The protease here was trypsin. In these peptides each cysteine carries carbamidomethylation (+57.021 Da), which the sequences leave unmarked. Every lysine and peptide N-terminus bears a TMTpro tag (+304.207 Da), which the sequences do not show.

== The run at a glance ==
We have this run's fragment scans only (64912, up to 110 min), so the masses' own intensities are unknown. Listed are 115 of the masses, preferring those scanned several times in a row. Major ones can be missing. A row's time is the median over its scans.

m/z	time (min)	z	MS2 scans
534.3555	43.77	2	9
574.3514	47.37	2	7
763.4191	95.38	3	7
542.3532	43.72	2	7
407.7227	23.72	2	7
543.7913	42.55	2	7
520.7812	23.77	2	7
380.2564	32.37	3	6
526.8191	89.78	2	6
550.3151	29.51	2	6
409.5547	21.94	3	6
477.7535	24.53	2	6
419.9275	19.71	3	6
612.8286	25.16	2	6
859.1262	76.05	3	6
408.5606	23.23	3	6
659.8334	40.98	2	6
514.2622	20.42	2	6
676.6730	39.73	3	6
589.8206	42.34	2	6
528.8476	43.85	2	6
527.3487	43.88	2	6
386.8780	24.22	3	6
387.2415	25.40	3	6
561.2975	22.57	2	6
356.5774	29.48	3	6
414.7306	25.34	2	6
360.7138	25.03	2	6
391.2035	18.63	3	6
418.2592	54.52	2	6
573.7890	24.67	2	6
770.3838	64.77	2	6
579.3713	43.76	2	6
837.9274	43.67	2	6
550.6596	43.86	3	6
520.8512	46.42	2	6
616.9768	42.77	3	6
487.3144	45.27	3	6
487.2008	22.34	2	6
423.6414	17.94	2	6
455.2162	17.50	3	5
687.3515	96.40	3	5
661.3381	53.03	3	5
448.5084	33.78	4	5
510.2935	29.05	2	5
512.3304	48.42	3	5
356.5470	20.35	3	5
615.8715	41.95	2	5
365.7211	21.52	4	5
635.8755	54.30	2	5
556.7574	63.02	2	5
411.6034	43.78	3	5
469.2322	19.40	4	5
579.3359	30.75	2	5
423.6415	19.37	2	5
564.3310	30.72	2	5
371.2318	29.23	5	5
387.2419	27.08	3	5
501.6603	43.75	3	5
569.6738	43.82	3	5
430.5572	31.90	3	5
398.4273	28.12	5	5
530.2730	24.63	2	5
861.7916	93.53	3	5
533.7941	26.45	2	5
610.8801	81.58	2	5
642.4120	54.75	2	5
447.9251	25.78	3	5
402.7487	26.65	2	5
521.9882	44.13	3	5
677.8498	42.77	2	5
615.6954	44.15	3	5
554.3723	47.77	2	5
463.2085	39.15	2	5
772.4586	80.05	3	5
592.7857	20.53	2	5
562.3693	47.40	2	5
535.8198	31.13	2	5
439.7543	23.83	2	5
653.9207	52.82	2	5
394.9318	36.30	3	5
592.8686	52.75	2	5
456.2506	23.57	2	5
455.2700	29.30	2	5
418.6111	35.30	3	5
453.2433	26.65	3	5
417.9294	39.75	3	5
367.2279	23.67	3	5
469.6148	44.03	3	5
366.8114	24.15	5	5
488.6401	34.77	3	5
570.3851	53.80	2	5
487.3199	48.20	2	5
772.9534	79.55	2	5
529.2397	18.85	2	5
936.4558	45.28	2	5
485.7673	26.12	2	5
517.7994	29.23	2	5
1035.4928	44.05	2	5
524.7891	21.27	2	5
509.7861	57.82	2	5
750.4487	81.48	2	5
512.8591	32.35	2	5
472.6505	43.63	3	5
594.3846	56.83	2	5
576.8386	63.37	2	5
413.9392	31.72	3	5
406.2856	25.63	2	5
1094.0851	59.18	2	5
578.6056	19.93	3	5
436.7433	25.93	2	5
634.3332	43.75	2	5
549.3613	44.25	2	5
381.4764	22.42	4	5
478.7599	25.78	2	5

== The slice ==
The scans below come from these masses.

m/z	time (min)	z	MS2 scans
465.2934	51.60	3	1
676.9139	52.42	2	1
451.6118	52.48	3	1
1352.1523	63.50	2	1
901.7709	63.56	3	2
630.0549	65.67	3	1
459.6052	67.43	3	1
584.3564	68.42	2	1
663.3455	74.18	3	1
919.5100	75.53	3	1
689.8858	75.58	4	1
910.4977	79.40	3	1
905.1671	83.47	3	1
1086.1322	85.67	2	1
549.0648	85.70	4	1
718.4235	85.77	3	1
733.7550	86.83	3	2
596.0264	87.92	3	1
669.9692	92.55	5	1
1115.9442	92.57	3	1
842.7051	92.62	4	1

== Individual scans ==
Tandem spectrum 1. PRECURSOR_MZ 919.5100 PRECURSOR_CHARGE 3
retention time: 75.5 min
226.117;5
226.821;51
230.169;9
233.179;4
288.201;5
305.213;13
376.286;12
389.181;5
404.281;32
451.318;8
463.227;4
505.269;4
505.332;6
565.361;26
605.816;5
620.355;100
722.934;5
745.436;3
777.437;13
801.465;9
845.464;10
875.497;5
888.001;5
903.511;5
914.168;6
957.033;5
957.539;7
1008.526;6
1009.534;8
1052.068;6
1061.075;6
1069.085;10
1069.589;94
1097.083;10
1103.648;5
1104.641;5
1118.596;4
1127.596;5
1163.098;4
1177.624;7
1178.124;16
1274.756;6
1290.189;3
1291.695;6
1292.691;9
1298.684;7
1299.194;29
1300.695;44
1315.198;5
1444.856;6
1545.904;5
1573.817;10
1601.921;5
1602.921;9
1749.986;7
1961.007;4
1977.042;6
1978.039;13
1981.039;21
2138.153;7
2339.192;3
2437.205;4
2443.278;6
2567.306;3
First choice: VTDPQYFGTGLGIAVRPDNK
Confidence: 99%
Ions assigned:
* 305.213 = cleaved tag
* 376.286 = a1
* 389.181 = int(PQY)
* 404.281 = b1
* 451.318 = y1
* 505.332 = b2
* 565.361 = y2
* 620.355 = b3
* 777.437 = y4
* 801.465 = y13++
* 845.464 = b5
* 1008.526 = b6
* 1069.085 = y17++
* 1103.648 = y7
* 1601.921 = y13

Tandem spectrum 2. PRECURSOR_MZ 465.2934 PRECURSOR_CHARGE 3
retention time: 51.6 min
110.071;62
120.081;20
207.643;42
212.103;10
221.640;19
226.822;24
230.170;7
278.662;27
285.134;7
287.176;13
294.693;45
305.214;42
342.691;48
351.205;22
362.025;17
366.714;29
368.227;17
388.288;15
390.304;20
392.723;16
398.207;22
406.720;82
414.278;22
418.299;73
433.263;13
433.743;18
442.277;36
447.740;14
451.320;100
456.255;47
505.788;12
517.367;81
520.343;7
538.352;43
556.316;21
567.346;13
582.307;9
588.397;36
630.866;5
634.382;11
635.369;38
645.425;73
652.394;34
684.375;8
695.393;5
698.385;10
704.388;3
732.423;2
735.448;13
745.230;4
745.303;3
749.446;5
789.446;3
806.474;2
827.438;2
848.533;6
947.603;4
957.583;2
First choice: LVAGPNSK
Confidence: 99%
Ions assigned:
* 212.103 = int(PN)
* 305.214 = cleaved tag
* 366.714 = y4-NH3++
* 390.304 = a1
* 418.299 = b1
* 451.320 = y1
* 517.367 = b2
* 520.343 = y2-H2O
* 538.352 = y2
* 634.382 = y3-H2O
* 635.369 = y3-NH3
* 645.425 = b4
* 652.394 = y3
* 732.423 = y4-NH3
* 749.446 = y4
* 789.446 = y5-NH3
* 806.474 = y5
Apparently also in the isolation window: HNQQVVLFHK (4+), giving b2 556.316, b3 684.375, y3 735.448, y4 848.533, y5 947.603

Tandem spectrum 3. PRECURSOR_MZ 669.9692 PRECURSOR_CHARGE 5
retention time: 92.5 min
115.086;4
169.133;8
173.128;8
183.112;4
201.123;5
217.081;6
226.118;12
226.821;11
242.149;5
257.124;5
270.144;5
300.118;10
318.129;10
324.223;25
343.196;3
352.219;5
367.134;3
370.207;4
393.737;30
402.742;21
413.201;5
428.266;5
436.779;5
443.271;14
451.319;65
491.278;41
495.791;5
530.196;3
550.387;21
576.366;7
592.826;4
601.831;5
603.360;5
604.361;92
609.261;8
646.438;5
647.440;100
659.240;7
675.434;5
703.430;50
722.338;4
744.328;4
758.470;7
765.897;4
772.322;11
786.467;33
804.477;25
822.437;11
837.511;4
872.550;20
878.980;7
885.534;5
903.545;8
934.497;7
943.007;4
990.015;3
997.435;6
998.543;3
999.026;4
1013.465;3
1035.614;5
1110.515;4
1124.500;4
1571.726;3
First choice: GELVTVSETLQQILENHDYPQPVK
Confidence: 99%
Ions assigned:
* 173.128 = int(VT-CO)
* 183.112 = int(VT-H2O)
* 201.123 = int(VT)
* 217.081 = int(SE)
* 226.118 = int(PQ)
* 242.149 = int(LQ)
* 257.124 = int(QQ)
* 300.118 = int(SET-H2O)
* 318.129 = int(SET)
* 324.223 = y3++
* 343.196 = int(TLQ)
* 367.134 = int(NHD)
* 370.207 = int(LQQ)
* 428.266 = y5-NH3++
* 436.779 = y5++
* 451.319 = y1
* 491.278 = b2
* 530.196 = int(NHDY)
* 550.387 = y2
* 576.366 = a3
* 604.361 = b3
* 647.440 = y3
* 675.434 = a4
* 703.430 = b4
* 758.470 = y4-NH3
* 765.897 = y10++
* 786.467 = b5-H2O
* 804.477 = b5
* 822.437 = y11++
* 872.550 = y5
* 878.980 = y12++
* 885.534 = b6-H2O
* 903.545 = b6
* 934.497 = y13-NH3++
* 943.007 = y13++
* 1035.614 = y6

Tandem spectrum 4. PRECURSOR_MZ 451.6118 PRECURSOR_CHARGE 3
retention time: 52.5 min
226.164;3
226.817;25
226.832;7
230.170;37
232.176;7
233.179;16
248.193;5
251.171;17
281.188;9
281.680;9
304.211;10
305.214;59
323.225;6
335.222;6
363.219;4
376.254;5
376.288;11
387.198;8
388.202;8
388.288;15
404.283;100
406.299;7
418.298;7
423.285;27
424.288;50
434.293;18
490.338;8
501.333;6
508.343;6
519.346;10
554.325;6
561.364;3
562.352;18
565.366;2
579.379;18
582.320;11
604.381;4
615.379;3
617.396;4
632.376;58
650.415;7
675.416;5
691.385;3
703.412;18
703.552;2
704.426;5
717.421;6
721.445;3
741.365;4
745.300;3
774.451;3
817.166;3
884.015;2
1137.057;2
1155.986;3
First choice: VPMAAQK
Confidence: 99%
Ions assigned:
* 226.164 = y1++
* 281.680 = y2-NH3++
* 305.214 = cleaved tag
* 376.288 = a1
* 404.283 = b1
* 434.293 = y1-NH3
* 501.333 = b2
* 561.364 = y2-H2O
* 562.352 = y2-NH3
* 579.379 = y2
* 604.381 = a3
* 632.376 = b3
* 650.415 = y3
* 675.416 = a4
* 703.412 = b4
* 704.426 = y4-NH3
* 721.445 = y4
* 774.451 = b5

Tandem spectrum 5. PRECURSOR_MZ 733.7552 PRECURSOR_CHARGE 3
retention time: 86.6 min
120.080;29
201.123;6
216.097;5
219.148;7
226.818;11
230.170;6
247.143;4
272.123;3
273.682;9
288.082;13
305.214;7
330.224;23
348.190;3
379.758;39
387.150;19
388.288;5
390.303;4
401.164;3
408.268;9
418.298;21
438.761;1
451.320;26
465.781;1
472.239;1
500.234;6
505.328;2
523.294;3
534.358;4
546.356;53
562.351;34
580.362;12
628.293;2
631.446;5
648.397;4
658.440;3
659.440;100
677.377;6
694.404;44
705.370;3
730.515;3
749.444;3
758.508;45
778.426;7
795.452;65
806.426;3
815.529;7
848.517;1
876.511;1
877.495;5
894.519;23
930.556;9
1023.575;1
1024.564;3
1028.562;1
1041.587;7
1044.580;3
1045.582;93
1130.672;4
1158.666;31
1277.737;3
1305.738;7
First choice: IQLVGDDLFVTNT[+27.9949]K
Confidence: 90%
Ions assigned:
* 120.080 = immonium F
* 201.123 = int(VT)
* 216.097 = int(TN)
* 219.148 = int(FV-CO)
* 247.143 = int(FV)
* 272.123 = int(VGD)
* 288.082 = int(GDD)
* 305.214 = cleaved tag
* 348.190 = int(FVT)
* 387.150 = int(VGDD)
* 390.303 = a1
* 401.164 = int(GDDL)
* 418.298 = b1
* 438.761 = y5-H2O++
* 451.320 = y1
* 546.356 = b2
* 562.351 = y2-H2O
* 580.362 = y2
* 631.446 = a3
* 659.440 = b3
* 677.377 = y3-NH3
* 694.404 = y3
* 730.515 = a4
* 758.508 = b4
* 778.426 = y4-NH3
* 795.452 = y4
* 815.529 = b5
* 876.511 = y5-H2O
* 877.495 = y5-NH3
* 894.519 = y5
* 930.556 = b6
* 1023.575 = y6-H2O
* 1024.564 = y6-NH3
* 1028.562 = b7-NH3
* 1041.587 = y6
* 1045.582 = b7
* 1130.672 = a8
* 1158.666 = b8
* 1277.737 = a9
* 1305.738 = b9

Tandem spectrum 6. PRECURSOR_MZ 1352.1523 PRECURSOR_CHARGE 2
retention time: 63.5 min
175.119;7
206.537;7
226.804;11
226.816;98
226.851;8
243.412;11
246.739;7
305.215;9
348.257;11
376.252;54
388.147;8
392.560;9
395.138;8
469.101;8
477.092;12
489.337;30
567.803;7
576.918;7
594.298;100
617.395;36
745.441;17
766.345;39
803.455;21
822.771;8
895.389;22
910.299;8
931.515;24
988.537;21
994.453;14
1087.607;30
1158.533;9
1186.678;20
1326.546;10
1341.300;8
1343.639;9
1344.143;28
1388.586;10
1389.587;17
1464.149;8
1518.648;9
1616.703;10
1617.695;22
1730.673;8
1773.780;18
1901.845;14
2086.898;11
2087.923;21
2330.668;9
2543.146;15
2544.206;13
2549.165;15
First choice: ALQGEQGVVECAYVEGDGQYAR
Confidence: 99%
Ions assigned:
* 175.119 = y1
* 305.215 = cleaved tag
* 348.257 = a1
* 376.252 = b1
* 395.138 = int(CAY)
* 489.337 = b2
* 594.298 = y5
* 617.395 = b3
* 766.345 = y7
* 803.455 = b5
* 895.389 = y8
* 931.515 = b6
* 988.537 = b7
* 994.453 = y9
* 1087.607 = b8
* 1186.678 = b9
* 1343.639 = precursor-NH3++
* 1344.143 = precursor-NH3++ M+1
* 1388.586 = y12
* 1389.587 = y12 M+1
* 1616.703 = y14
* 2086.898 = y19

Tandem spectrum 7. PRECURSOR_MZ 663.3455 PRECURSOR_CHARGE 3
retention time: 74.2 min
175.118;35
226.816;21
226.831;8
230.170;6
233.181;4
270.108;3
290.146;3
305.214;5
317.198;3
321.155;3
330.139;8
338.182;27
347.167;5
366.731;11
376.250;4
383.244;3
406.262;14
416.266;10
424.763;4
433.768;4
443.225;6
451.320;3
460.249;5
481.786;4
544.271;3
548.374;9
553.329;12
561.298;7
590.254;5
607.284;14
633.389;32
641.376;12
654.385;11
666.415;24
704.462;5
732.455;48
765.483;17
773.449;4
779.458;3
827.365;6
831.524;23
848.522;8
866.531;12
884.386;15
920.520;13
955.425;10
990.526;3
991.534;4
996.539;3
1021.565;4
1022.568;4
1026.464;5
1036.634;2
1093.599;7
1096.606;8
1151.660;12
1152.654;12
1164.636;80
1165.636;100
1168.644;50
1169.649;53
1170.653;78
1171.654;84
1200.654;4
First choice: ASLGVVMAAGGYPGDYR
Confidence: 99%
Ions assigned:
* 175.118 = y1
* 270.108 = int(PGD)
* 305.214 = cleaved tag
* 321.155 = y2-NH3
* 338.182 = y2
* 376.250 = b1
* 548.374 = a3
* 590.254 = y5-NH3
* 607.284 = y5
* 633.389 = b4
* 704.462 = a5
* 732.455 = b5
* 827.365 = y7
* 831.524 = b6
* 884.386 = y8
* 955.425 = y9
* 1026.464 = y10
Apparently also in the isolation window: TFLVTIGDR (2+), giving y2 290.146, y3 347.167, y4 460.249, b2 553.329, y5 561.298, b3 666.415, b4 765.483, y7 773.449, b5 866.531, y8 920.520, b7 1036.634, b8 1151.660

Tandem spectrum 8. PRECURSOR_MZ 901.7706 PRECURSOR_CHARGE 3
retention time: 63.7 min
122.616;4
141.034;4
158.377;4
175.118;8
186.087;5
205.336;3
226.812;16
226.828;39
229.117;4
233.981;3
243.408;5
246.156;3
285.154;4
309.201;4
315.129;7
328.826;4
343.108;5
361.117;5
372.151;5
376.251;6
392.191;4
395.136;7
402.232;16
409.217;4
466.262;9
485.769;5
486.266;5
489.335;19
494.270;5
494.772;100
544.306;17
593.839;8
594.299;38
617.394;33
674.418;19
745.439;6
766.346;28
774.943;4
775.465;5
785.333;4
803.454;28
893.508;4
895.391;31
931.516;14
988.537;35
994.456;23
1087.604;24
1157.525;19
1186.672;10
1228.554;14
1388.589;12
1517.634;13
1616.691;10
Same neutral mass as scan 6, in a different charge state and at about the same time. The peaks in common include that scan's b9, y1, y5, y7, y8, y9, y12 and y14.
First choice: ALQGEQGVVECAYVEGDGQYAR
Confidence: 99%
Ions assigned:
* 175.118 = y1
* 186.087 = int(QG)
* 229.117 = int(VE)
* 246.156 = y2
* 285.154 = int(QGV)
* 315.129 = int(QGE)
* 343.108 = int(ECA-H2O)
* 361.117 = int(ECA)
* 372.151 = int(GEQG)
* 376.251 = b1
* 392.191 = y3-NH3
* 395.136 = int(CAY)
* 409.217 = y3
* 489.335 = b2
* 594.299 = y5
* 617.394 = b3
* 674.418 = b4
* 766.346 = y7
* 775.465 = a5
* 803.454 = b5
* 895.391 = y8
* 931.516 = b6
* 988.537 = b7
* 994.456 = y9
* 1087.604 = b8
* 1157.525 = y10
* 1186.672 = b9
* 1228.554 = y11
* 1388.589 = y12
* 1517.634 = y13
* 1616.691 = y14

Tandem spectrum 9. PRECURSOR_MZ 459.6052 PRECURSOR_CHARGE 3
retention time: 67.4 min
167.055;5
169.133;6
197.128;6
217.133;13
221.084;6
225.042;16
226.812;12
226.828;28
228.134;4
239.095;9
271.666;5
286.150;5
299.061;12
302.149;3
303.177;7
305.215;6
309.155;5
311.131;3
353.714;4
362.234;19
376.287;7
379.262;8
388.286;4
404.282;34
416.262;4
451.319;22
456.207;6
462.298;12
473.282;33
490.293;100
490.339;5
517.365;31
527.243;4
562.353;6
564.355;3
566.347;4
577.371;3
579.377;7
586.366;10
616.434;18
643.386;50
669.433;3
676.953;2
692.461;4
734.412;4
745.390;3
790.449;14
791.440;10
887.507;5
First choice: GQPFGLGLGAR
Confidence: 99%
Ions assigned:
* 228.134 = int(GLG)
* 286.150 = y3-NH3
* 302.149 = int(PFG)
* 303.177 = y3
* 305.215 = cleaved tag
* 362.234 = b1
* 416.262 = y4
* 462.298 = a2
* 473.282 = y5
* 490.293 = b2
* 586.366 = y6
* 643.386 = y7
* 734.412 = b4
* 790.449 = y8
* 791.440 = b5
* 887.507 = y9

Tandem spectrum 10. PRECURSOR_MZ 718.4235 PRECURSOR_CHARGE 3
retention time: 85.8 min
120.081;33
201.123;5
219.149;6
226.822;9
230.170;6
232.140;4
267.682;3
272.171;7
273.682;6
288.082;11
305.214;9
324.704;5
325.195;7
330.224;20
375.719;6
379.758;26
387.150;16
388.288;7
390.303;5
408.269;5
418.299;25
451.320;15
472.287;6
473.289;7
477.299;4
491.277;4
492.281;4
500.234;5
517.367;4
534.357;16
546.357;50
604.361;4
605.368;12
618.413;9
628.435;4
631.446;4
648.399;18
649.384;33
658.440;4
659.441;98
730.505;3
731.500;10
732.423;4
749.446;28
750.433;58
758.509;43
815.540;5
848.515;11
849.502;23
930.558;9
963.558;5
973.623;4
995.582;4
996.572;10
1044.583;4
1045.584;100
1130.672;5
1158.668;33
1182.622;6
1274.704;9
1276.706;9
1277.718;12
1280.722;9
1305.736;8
Compared with scan 5, this peptide measures about 46.00 Da lighter. The peaks in common include scan 5's b2, b3, b4, b6, b7, b8, b9 and y1. Moved by the same mass: that scan's y2 to 534.357, y3 to 648.399, y4 to 749.446, y5 to 848.515, y6 to 995.582.
First choice: IQLVGDDLFVTNT[-18.0106]K
Confidence: 90%
Ions assigned:
* 120.081 = immonium F
* 201.123 = int(VT)
* 267.682 = y2++
* 288.082 = int(GDD)
* 305.214 = cleaved tag
* 324.704 = y3++
* 387.150 = int(VGDD)
* 390.303 = a1
* 418.299 = b1
* 451.320 = y1
* 534.357 = y2
* 546.357 = b2
* 631.446 = a3
* 648.399 = y3
* 659.441 = b3
* 732.423 = y4-NH3
* 749.446 = y4
* 758.509 = b4
* 848.515 = y5
* 930.558 = b6
* 995.582 = y6
* 1045.584 = b7
* 1130.672 = a8
* 1158.668 = b8
* 1305.736 = b9

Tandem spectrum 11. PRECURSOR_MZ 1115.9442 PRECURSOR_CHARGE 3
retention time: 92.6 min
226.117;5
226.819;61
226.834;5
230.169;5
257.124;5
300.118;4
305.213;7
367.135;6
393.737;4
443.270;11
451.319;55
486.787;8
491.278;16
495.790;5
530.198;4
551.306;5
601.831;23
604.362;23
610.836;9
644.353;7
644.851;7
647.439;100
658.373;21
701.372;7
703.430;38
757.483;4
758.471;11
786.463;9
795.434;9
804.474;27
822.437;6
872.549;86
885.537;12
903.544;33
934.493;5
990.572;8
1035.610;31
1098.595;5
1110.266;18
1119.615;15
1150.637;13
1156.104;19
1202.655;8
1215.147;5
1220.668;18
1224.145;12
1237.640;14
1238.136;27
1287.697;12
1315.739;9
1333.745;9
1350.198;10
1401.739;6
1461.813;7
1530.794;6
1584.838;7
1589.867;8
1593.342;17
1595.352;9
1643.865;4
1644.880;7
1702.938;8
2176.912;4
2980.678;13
Same neutral mass as scan 3, at another charge and at about the same time. The peaks in common include scan 3's b4, b5, b6, y1, y3, y5, y6 and y11++.
First choice: GELVTVSETLQQILENHDYPQPVK
Confidence: 99%
Ions assigned:
* 226.117 = int(PQ)
* 257.124 = int(QQ)
* 305.213 = cleaved tag
* 367.135 = int(NHD)
* 451.319 = y1
* 491.278 = b2
* 530.198 = int(NHDY)
* 604.362 = b3
* 644.353 = y8++
* 644.851 = y8++ M+1
* 647.439 = y3
* 701.372 = y9++
* 703.430 = b4
* 757.483 = y4-H2O
* 758.471 = y4-NH3
* 786.463 = b5-H2O
* 804.474 = b5
* 822.437 = y11++
* 872.549 = y5
* 885.537 = b6-H2O
* 903.544 = b6
* 934.493 = y13-NH3++
* 990.572 = b7
* 1035.610 = y6
* 1098.595 = b17++
* 1110.266 = precursor-NH3+++
* 1119.615 = b8
* 1150.637 = y7
* 1156.104 = b18++
* 1202.655 = b9-H2O
* 1220.668 = b9
* 1237.640 = b19++
* 1238.136 = b19++ M+1
* 1287.697 = y8
* 1315.739 = b10-H2O
* 1333.745 = b10
* 1350.198 = b21++
* 1401.739 = y9
* 1461.813 = b11
* 1530.794 = y10
* 1589.867 = b12
* 1643.865 = y11
* 1644.880 = y11 M+1
* 1702.938 = b13

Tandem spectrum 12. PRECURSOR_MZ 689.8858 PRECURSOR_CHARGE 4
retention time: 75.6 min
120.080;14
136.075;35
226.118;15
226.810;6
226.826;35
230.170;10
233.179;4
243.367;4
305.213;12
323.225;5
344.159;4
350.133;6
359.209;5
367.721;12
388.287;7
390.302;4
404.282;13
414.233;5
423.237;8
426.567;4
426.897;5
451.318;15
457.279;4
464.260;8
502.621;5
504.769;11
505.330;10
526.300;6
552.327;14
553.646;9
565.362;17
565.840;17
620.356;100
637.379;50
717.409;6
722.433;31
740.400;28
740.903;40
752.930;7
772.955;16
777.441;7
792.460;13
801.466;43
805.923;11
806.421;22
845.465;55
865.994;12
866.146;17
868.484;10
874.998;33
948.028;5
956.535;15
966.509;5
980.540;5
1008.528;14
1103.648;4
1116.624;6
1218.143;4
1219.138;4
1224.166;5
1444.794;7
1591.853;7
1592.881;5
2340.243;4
The same neutral mass as scan 1, at another charge and at about the same time. The peaks in common include scan 1's b3, b5, b6, y1, y2, y4, y7 and y13++.
First choice: VTDPQYFGTGLGIAVRPDNK
Confidence: 99%
Ions assigned:
* 120.080 = immonium F
* 136.075 = immonium Y
* 226.118 = int(PQ)
* 305.213 = cleaved tag
* 404.282 = b1
* 451.318 = y1
* 505.330 = b2
* 552.327 = y7++
* 565.362 = y2
* 620.356 = b3
* 637.379 = y9++
* 717.409 = b4
* 722.433 = y11++
* 772.955 = y12++
* 777.441 = y4
* 792.460 = y13-H2O++
* 801.466 = y13++
* 845.465 = b5
* 865.994 = y14-H2O++
* 874.998 = y14++
* 956.535 = y15++
* 980.540 = a6
* 1008.528 = b6
* 1103.648 = y7

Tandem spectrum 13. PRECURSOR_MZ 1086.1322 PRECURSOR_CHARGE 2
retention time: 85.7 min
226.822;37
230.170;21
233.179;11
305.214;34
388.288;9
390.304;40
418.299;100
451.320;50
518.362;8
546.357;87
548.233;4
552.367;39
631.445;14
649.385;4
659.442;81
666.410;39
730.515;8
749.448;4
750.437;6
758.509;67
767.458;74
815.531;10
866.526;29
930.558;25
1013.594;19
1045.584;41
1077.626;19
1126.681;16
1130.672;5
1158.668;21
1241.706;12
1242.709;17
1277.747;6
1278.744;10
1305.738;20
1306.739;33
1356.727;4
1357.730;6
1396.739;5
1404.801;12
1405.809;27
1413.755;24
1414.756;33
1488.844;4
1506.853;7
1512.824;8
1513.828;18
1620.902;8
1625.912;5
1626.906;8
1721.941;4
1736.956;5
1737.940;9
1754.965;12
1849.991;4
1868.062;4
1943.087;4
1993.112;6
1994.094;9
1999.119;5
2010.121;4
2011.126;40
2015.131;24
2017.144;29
Relative to scan 10, this peptide measures about 18.00 Da heavier. Shared peaks include scan 10's b2, b3, b4, b6, b7, b8, b9 and y1. Shifted by that mass: scan 10's y2 to 552.367, y3 to 666.410, y4 to 767.458, y5 to 866.526, y6 to 1013.594.
First choice: IQLVGDDLFVTNTK
Confidence: 99%
Ions assigned:
* 305.214 = cleaved tag
* 390.304 = a1
* 418.299 = b1
* 451.320 = y1
* 518.362 = a2
* 546.357 = b2
* 552.367 = y2
* 631.445 = a3
* 649.385 = y3-NH3
* 659.442 = b3
* 666.410 = y3
* 730.515 = a4
* 749.448 = y4-H2O
* 750.437 = y4-NH3
* 758.509 = b4
* 767.458 = y4
* 815.531 = b5
* 866.526 = y5
* 930.558 = b6
* 1013.594 = y6
* 1045.584 = b7
* 1077.626 = precursor-NH3++
* 1126.681 = y7
* 1130.672 = a8
* 1158.668 = b8
* 1241.706 = y8
* 1242.709 = y8 M+1
* 1277.747 = a9
* 1305.738 = b9
* 1356.727 = y9
* 1357.730 = y9 M+1
* 1396.739 = y10-NH3
* 1404.801 = b10
* 1413.755 = y10
* 1414.756 = y10 M+1
* 1512.824 = y11
* 1625.912 = y12
* 1626.906 = y12 M+1

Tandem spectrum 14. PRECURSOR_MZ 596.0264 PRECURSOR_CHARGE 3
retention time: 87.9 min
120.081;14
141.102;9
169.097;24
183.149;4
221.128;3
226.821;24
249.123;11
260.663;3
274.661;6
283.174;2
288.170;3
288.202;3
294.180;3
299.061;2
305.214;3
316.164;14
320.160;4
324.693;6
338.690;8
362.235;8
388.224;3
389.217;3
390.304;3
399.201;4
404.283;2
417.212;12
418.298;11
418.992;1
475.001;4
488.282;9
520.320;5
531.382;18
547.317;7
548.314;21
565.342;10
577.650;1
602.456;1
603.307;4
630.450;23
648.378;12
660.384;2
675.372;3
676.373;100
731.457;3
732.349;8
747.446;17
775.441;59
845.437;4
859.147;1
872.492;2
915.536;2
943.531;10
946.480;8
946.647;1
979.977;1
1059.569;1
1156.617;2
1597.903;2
First choice: ILVPLTIEDAQ[+0.9840]IR
Confidence: 98%
Ions assigned:
* 288.202 = y2
* 305.214 = cleaved tag
* 390.304 = a1
* 418.298 = b1
* 488.282 = y4
* 531.382 = b2
* 602.456 = a3
* 603.307 = y5
* 630.450 = b3
* 676.373 = y12-NH3++
* 732.349 = y6
* 845.437 = y7
* 946.480 = y8
* 1059.569 = y9
* 1156.617 = y10

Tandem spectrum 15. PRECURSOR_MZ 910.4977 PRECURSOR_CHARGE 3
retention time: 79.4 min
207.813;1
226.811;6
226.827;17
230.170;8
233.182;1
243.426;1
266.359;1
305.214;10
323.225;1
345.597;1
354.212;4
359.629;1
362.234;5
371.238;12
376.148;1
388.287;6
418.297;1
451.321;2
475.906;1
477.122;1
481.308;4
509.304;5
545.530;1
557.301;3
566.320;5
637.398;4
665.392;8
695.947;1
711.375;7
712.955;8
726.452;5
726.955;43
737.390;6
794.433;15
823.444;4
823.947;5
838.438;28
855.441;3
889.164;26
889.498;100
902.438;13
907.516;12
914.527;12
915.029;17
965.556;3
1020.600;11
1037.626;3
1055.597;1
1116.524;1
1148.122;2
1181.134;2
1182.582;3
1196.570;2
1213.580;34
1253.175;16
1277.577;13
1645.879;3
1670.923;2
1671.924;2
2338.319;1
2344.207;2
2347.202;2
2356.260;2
First choice: GFGVELLKPYDTPM[+15.9949]GEPVR
Confidence: 99%
Ions assigned:
* 305.214 = cleaved tag
* 354.212 = y3-NH3
* 362.234 = b1
* 371.238 = y3
* 376.148 = int(PYD)
* 481.308 = a2
* 509.304 = b2
* 557.301 = y5
* 566.320 = b3
* 637.398 = a4
* 665.392 = b4
* 726.955 = b8++
* 737.390 = y7-CH4SO
* 794.433 = b5
* 823.444 = y12-CH4SO++
* 823.947 = y12-CH4SO++ M+1
* 838.438 = y8-CH4SO
* 855.441 = y12++
* 889.164 = precursor-CH4SO+++
* 889.498 = b6-H2O
* 902.438 = y8
* 907.516 = b6
* 914.527 = b11++
* 915.029 = b11++ M+1
* 1020.600 = b7
* 1116.524 = y10-CH4SO
* 1213.580 = y11-CH4SO
* 1277.577 = y11
* 1645.879 = y12-CH4SO

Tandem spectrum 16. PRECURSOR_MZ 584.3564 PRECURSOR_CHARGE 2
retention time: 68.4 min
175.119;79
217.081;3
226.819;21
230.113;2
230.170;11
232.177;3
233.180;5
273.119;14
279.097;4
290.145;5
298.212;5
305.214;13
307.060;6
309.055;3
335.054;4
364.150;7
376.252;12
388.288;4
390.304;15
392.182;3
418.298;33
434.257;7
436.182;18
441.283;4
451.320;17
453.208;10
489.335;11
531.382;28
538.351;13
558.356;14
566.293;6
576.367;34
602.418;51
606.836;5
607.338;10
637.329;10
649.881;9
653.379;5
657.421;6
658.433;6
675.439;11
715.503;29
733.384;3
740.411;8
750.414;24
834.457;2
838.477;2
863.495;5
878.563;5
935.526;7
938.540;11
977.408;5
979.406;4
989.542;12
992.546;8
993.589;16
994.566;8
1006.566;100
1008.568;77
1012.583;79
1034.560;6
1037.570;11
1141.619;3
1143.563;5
First choice: IIAIYDR
Confidence: 99%
Ions assigned:
* 175.119 = y1
* 273.119 = y2-NH3
* 290.145 = y2
* 298.212 = int(IAI)
* 305.214 = cleaved tag
* 390.304 = a1
* 392.182 = int(IYD)
* 418.298 = b1
* 436.182 = y3-NH3
* 453.208 = y3
* 531.382 = b2
* 566.293 = y4
* 602.418 = b3
* 637.329 = y5
* 715.503 = b4
* 733.384 = y6-NH3
* 750.414 = y6
* 878.563 = b5
* 993.589 = b6

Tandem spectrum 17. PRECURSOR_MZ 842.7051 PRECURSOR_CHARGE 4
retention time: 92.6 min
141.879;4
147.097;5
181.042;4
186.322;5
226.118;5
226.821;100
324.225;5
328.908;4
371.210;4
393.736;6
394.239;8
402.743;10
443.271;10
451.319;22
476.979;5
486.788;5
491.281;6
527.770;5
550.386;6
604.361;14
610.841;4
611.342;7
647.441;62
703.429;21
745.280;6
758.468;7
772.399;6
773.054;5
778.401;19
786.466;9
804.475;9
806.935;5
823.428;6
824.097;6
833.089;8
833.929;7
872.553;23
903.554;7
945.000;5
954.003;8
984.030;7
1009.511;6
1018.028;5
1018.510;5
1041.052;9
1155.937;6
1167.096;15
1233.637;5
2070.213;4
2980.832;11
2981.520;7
Compared with scan 11, this peptide measures about 21.98 Da heavier. Recurring here: that scan's b2, b3, b4, b5, b6, y1, y3 and y5. Moved by the same mass, divided by the ion's charge: that scan's b18++ to 1167.096.
First choice: GELVTVSETLQQILENHDYPQPVK and a sodium ion in place of a proton (+21.982 Da), position not fixed by the fragments
Confidence: 90%
Ions assigned:
* 226.118 = int(PQ)
* 324.225 = y3++
* 451.319 = y1
* 491.281 = b2
* 550.386 = y2
* 604.361 = b3
* 647.441 = y3
* 703.429 = b4
* 758.468 = y4-NH3
* 786.466 = b5-H2O
* 804.475 = b5
* 872.553 = y5
* 903.554 = b6
* 945.000 = y13-H2O++
* 954.003 = y13++
* 1009.511 = y14-NH3++
* 1018.028 = y14++
* 1167.096 = b18++

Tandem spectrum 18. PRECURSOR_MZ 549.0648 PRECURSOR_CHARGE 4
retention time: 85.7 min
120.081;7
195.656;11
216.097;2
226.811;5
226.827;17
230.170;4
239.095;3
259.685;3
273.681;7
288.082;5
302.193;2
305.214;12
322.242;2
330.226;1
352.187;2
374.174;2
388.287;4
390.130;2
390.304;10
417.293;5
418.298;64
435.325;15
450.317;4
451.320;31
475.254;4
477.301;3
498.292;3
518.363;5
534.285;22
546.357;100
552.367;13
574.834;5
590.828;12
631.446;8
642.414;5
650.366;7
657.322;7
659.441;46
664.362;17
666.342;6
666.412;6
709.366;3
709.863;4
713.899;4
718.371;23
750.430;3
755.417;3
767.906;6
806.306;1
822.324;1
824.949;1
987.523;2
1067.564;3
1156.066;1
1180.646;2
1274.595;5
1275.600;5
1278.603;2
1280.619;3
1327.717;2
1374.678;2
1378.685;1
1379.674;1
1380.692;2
Against scan 13, the neutral mass is about 21.98 Da heavier. Shared peaks include that scan's b1, b2, b3, y1, y2 and y3. Shifted by that mass: that scan's b7 to 1067.564, b8 to 1180.646, b9 to 1327.717.
First choice: IQLVGDDLFVTNTK and a sodium ion in place of a proton (+21.982 Da), position not fixed by the fragments
Confidence: 90%
Ions assigned:
* 120.081 = immonium F
* 216.097 = int(TN)
* 305.214 = cleaved tag
* 390.304 = a1
* 418.298 = b1
* 451.320 = y1
* 475.254 = int(DLFV)
* 498.292 = y6-H2O++
* 518.363 = a2
* 546.357 = b2
* 552.367 = y2
* 631.446 = a3
* 642.414 = b3-NH3
* 659.441 = b3
* 666.412 = y3
* 709.366 = y10-H2O++
* 709.863 = y10-NH3++
* 718.371 = y10++
* 750.430 = y4-NH3
* 767.906 = y11++
* 1067.564 = b7
* 1180.646 = b8
* 1327.717 = b9

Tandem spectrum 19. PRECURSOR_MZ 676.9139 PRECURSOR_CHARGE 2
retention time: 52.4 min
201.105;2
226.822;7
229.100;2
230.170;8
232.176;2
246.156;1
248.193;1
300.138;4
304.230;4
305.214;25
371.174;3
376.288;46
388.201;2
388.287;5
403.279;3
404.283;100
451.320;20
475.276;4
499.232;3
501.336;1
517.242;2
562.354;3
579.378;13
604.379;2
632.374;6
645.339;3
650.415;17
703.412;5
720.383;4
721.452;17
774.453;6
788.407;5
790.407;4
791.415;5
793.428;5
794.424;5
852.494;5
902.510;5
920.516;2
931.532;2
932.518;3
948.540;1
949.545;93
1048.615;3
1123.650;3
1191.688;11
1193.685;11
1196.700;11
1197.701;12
Same neutral mass as scan 4, in a different charge state and at about the same time. Shared peaks include scan 4's b1, b2, b3, b4, b5, y2, y3 and y4.
First choice: VPMAAQK
Confidence: 99%
Ions assigned:
* 201.105 = int(PM-CO)
* 229.100 = int(PM)
* 300.138 = int(PMA)
* 305.214 = cleaved tag
* 371.174 = int(PMAA)
* 376.288 = a1
* 404.283 = b1
* 451.320 = y1
* 475.276 = y6++
* 499.232 = int(PMAAQ)
* 501.336 = b2
* 562.354 = y2-NH3
* 579.378 = y2
* 604.379 = a3
* 632.374 = b3
* 650.415 = y3
* 703.412 = b4
* 721.452 = y4
* 774.453 = b5
* 852.494 = y5
* 902.510 = b6
* 932.518 = y6-NH3
* 949.545 = y6

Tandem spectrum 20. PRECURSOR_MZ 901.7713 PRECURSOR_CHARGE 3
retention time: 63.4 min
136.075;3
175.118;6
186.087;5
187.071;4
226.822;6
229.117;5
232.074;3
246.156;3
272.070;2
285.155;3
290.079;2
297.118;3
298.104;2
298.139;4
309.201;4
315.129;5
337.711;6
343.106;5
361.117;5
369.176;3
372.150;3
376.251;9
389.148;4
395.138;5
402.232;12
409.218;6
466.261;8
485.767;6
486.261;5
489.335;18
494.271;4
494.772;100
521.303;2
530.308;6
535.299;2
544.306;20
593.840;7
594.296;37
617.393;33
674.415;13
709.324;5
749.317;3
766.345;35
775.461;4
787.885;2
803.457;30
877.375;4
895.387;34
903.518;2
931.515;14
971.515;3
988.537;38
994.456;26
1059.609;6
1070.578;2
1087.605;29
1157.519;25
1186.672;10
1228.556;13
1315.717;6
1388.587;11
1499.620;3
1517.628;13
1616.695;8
Same neutral mass as scan 6, in a different charge state and at about the same time. Shared peaks include that scan's b9, y1, y5, y7, y8, y9, y12 and y14.
First choice: ALQGEQGVVECAYVEGDGQYAR
Confidence: 99%
Ions assigned:
* 136.075 = immonium Y
* 175.118 = y1
* 186.087 = int(QG)
* 187.071 = int(GE)
* 229.117 = int(VE)
* 232.074 = int(CA)
* 246.156 = y2
* 272.070 = int(EC-H2O)
* 285.155 = int(QGV)
* 290.079 = int(EC)
* 297.118 = int(QGE-H2O)
* 315.129 = int(QGE)
* 343.106 = int(ECA-H2O)
* 361.117 = int(ECA)
* 372.150 = int(GEQG)
* 376.251 = b1
* 389.148 = int(VEC)
* 395.138 = int(CAY)
* 409.218 = y3
* 489.335 = b2
* 594.296 = y5
* 617.393 = b3
* 674.415 = b4
* 709.324 = y6
* 749.317 = y7-NH3
* 766.345 = y7
* 775.461 = a5
* 803.457 = b5
* 877.375 = y8-H2O
* 895.387 = y8
* 903.518 = a6
* 931.515 = b6
* 971.515 = b7-NH3
* 988.537 = b7
* 994.456 = y9
* 1059.609 = a8
* 1070.578 = b8-NH3
* 1087.605 = b8
* 1157.519 = y10
* 1186.672 = b9
* 1228.556 = y11
* 1315.717 = b10
* 1388.587 = y12
* 1499.620 = y13-H2O
* 1517.628 = y13
* 1616.695 = y14

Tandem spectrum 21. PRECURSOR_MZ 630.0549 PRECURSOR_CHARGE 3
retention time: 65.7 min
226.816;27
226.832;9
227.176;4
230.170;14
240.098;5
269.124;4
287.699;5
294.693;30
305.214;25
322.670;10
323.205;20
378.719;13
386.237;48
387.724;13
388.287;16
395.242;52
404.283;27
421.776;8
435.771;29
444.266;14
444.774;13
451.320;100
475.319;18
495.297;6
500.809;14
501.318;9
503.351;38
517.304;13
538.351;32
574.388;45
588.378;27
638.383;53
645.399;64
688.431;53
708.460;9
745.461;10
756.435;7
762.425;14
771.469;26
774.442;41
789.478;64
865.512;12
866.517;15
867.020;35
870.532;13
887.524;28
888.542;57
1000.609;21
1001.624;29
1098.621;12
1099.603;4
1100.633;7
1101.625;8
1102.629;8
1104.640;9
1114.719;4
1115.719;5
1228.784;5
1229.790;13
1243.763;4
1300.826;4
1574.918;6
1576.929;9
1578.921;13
First choice: VVANTVLLEGHK
Confidence: 99%
Ions assigned:
* 227.176 = int(LL)
* 294.693 = y2++
* 305.214 = cleaved tag
* 323.205 = y3++
* 378.719 = y4-H2O++
* 387.724 = y4++
* 404.283 = b1
* 444.266 = y5++
* 451.320 = y1
* 500.809 = y6++
* 503.351 = b2
* 574.388 = b3
* 588.378 = y2
* 645.399 = y3
* 688.431 = b4
* 756.435 = y4-H2O
* 771.469 = b5-H2O
* 774.442 = y4
* 789.478 = b5
* 870.532 = b6-H2O
* 887.524 = y5
* 888.542 = b6
* 1000.609 = y6
* 1001.624 = b7
* 1114.719 = b8
* 1115.719 = b8 M+1
* 1243.763 = b9

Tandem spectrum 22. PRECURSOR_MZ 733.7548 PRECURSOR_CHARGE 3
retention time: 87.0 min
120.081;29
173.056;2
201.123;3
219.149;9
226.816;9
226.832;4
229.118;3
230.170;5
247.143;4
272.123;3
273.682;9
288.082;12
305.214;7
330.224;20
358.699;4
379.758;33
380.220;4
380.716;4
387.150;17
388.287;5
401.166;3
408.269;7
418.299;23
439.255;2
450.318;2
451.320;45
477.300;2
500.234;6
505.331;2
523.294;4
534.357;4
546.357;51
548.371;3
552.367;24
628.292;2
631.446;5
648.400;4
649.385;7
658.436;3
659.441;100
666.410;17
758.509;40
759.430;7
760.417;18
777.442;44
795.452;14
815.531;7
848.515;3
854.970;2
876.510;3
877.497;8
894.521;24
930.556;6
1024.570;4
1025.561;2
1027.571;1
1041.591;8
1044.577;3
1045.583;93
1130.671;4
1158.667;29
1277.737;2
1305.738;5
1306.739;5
Same precursor as scan 5 and at about the same time. A modification may sit on another residue here, which would move the fragments between the two sites. The peaks in common include scan 5's b6, b7, b8, b9, y1, y4, y5 and y6.
First choice: IQLVGDDLFVT[+27.9949]NTK
Confidence: 90%
Ions assigned:
* 120.081 = immonium F
* 173.056 = int(GD)
* 201.123 = int(DL-CO)
* 219.149 = int(FV-CO)
* 229.118 = int(DL)
* 247.143 = int(FV)
* 272.123 = int(VGD)
* 288.082 = int(GDD)
* 305.214 = cleaved tag
* 387.150 = int(VGDD)
* 401.166 = int(GDDL)
* 418.299 = b1
* 439.255 = y5-NH3++
* 451.320 = y1
* 534.357 = y2-H2O
* 546.357 = b2
* 552.367 = y2
* 631.446 = a3
* 648.400 = y3-H2O
* 649.385 = y3-NH3
* 659.441 = b3
* 666.410 = y3
* 758.509 = b4
* 777.442 = y4-H2O
* 795.452 = y4
* 815.531 = b5
* 876.510 = y5-H2O
* 877.497 = y5-NH3
* 894.521 = y5
* 930.556 = b6
* 1024.570 = y6-NH3
* 1027.571 = b7-H2O
* 1041.591 = y6
* 1045.583 = b7
* 1130.671 = a8
* 1158.667 = b8
* 1277.737 = a9
* 1305.738 = b9
* 1306.739 = b9 M+1

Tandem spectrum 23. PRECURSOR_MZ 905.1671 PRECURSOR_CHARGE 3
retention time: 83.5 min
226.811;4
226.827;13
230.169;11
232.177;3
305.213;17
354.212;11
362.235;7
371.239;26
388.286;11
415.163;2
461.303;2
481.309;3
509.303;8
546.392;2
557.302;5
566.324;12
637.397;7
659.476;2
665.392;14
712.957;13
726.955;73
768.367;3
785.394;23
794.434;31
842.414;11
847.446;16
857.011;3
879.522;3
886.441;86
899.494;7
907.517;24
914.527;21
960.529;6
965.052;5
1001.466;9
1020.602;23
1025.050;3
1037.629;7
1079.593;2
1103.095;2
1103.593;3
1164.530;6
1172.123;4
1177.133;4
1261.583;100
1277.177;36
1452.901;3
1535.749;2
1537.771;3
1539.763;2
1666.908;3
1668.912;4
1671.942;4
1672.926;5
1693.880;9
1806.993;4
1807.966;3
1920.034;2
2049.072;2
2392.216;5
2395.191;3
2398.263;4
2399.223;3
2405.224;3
Against scan 15, this peptide measures about 15.99 Da lighter. The peaks in common include scan 15's b4, b5, b6, b7, b8++, b11++, y3 and y5. Shifted by that mass, divided by the ion's charge: scan 15's y8 to 886.441, y11 to 1261.583, y12++ to 847.446.
First choice: GFGVELLKPYDTPMGEPVR
Confidence: 99%
Ions assigned:
* 305.213 = cleaved tag
* 354.212 = y3-NH3
* 362.235 = b1
* 371.239 = y3
* 415.163 = int(PMGE)
* 481.309 = a2
* 509.303 = b2
* 546.392 = int(LK)
* 557.302 = y5
* 566.324 = b3
* 637.397 = a4
* 659.476 = int(LLK)
* 665.392 = b4
* 726.955 = b8++
* 768.367 = y7-NH3
* 785.394 = y7
* 794.434 = b5
* 847.446 = y12++
* 857.011 = b10++
* 879.522 = a6
* 886.441 = y8
* 899.494 = precursor-NH3+++
* 907.517 = b6
* 914.527 = b11++
* 960.529 = y14++
* 965.052 = b12++
* 1001.466 = y9
* 1020.602 = b7
* 1025.050 = y15++
* 1103.095 = y17++
* 1103.593 = y17++ M+1
* 1164.530 = y10
* 1172.123 = b16++
* 1261.583 = y11
* 1452.901 = b8
* 1693.880 = y12

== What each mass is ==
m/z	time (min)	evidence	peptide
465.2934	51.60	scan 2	LVAGPNSK
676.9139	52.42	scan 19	VPMAAQK
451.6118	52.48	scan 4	VPMAAQK
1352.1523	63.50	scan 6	ALQGEQGVVECAYVEGDGQYAR
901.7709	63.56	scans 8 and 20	ALQGEQGVVECAYVEGDGQYAR
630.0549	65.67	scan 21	VVANTVLLEGHK
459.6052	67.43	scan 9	GQPFGLGLGAR
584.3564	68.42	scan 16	IIAIYDR
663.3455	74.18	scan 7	ASLGVVMAAGGYPGDYR
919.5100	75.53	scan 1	VTDPQYFGTGLGIAVRPDNK
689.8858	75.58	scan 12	VTDPQYFGTGLGIAVRPDNK
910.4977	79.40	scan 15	GFGVELLKPYDTPM[+15.9949]GEPVR
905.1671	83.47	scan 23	GFGVELLKPYDTPMGEPVR
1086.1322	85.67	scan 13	IQLVGDDLFVTNTK
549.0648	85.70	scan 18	IQLVGDDLFVTNTK with a sodium ion in place of a proton (+21.982 Da) (unlocalised)
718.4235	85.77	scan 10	IQLVGDDLFVTNT[-18.0106]K
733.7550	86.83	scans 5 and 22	IQLVGDDLFVT[+27.9949]NTK
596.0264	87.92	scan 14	ILVPLTIEDAQ[+0.9840]IR
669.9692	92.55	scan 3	GELVTVSETLQQILENHDYPQPVK
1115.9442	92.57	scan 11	GELVTVSETLQQILENHDYPQPVK
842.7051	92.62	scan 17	GELVTVSETLQQILENHDYPQPVK, carrying a sodium ion in place of a proton (+21.982 Da) at an undetermined site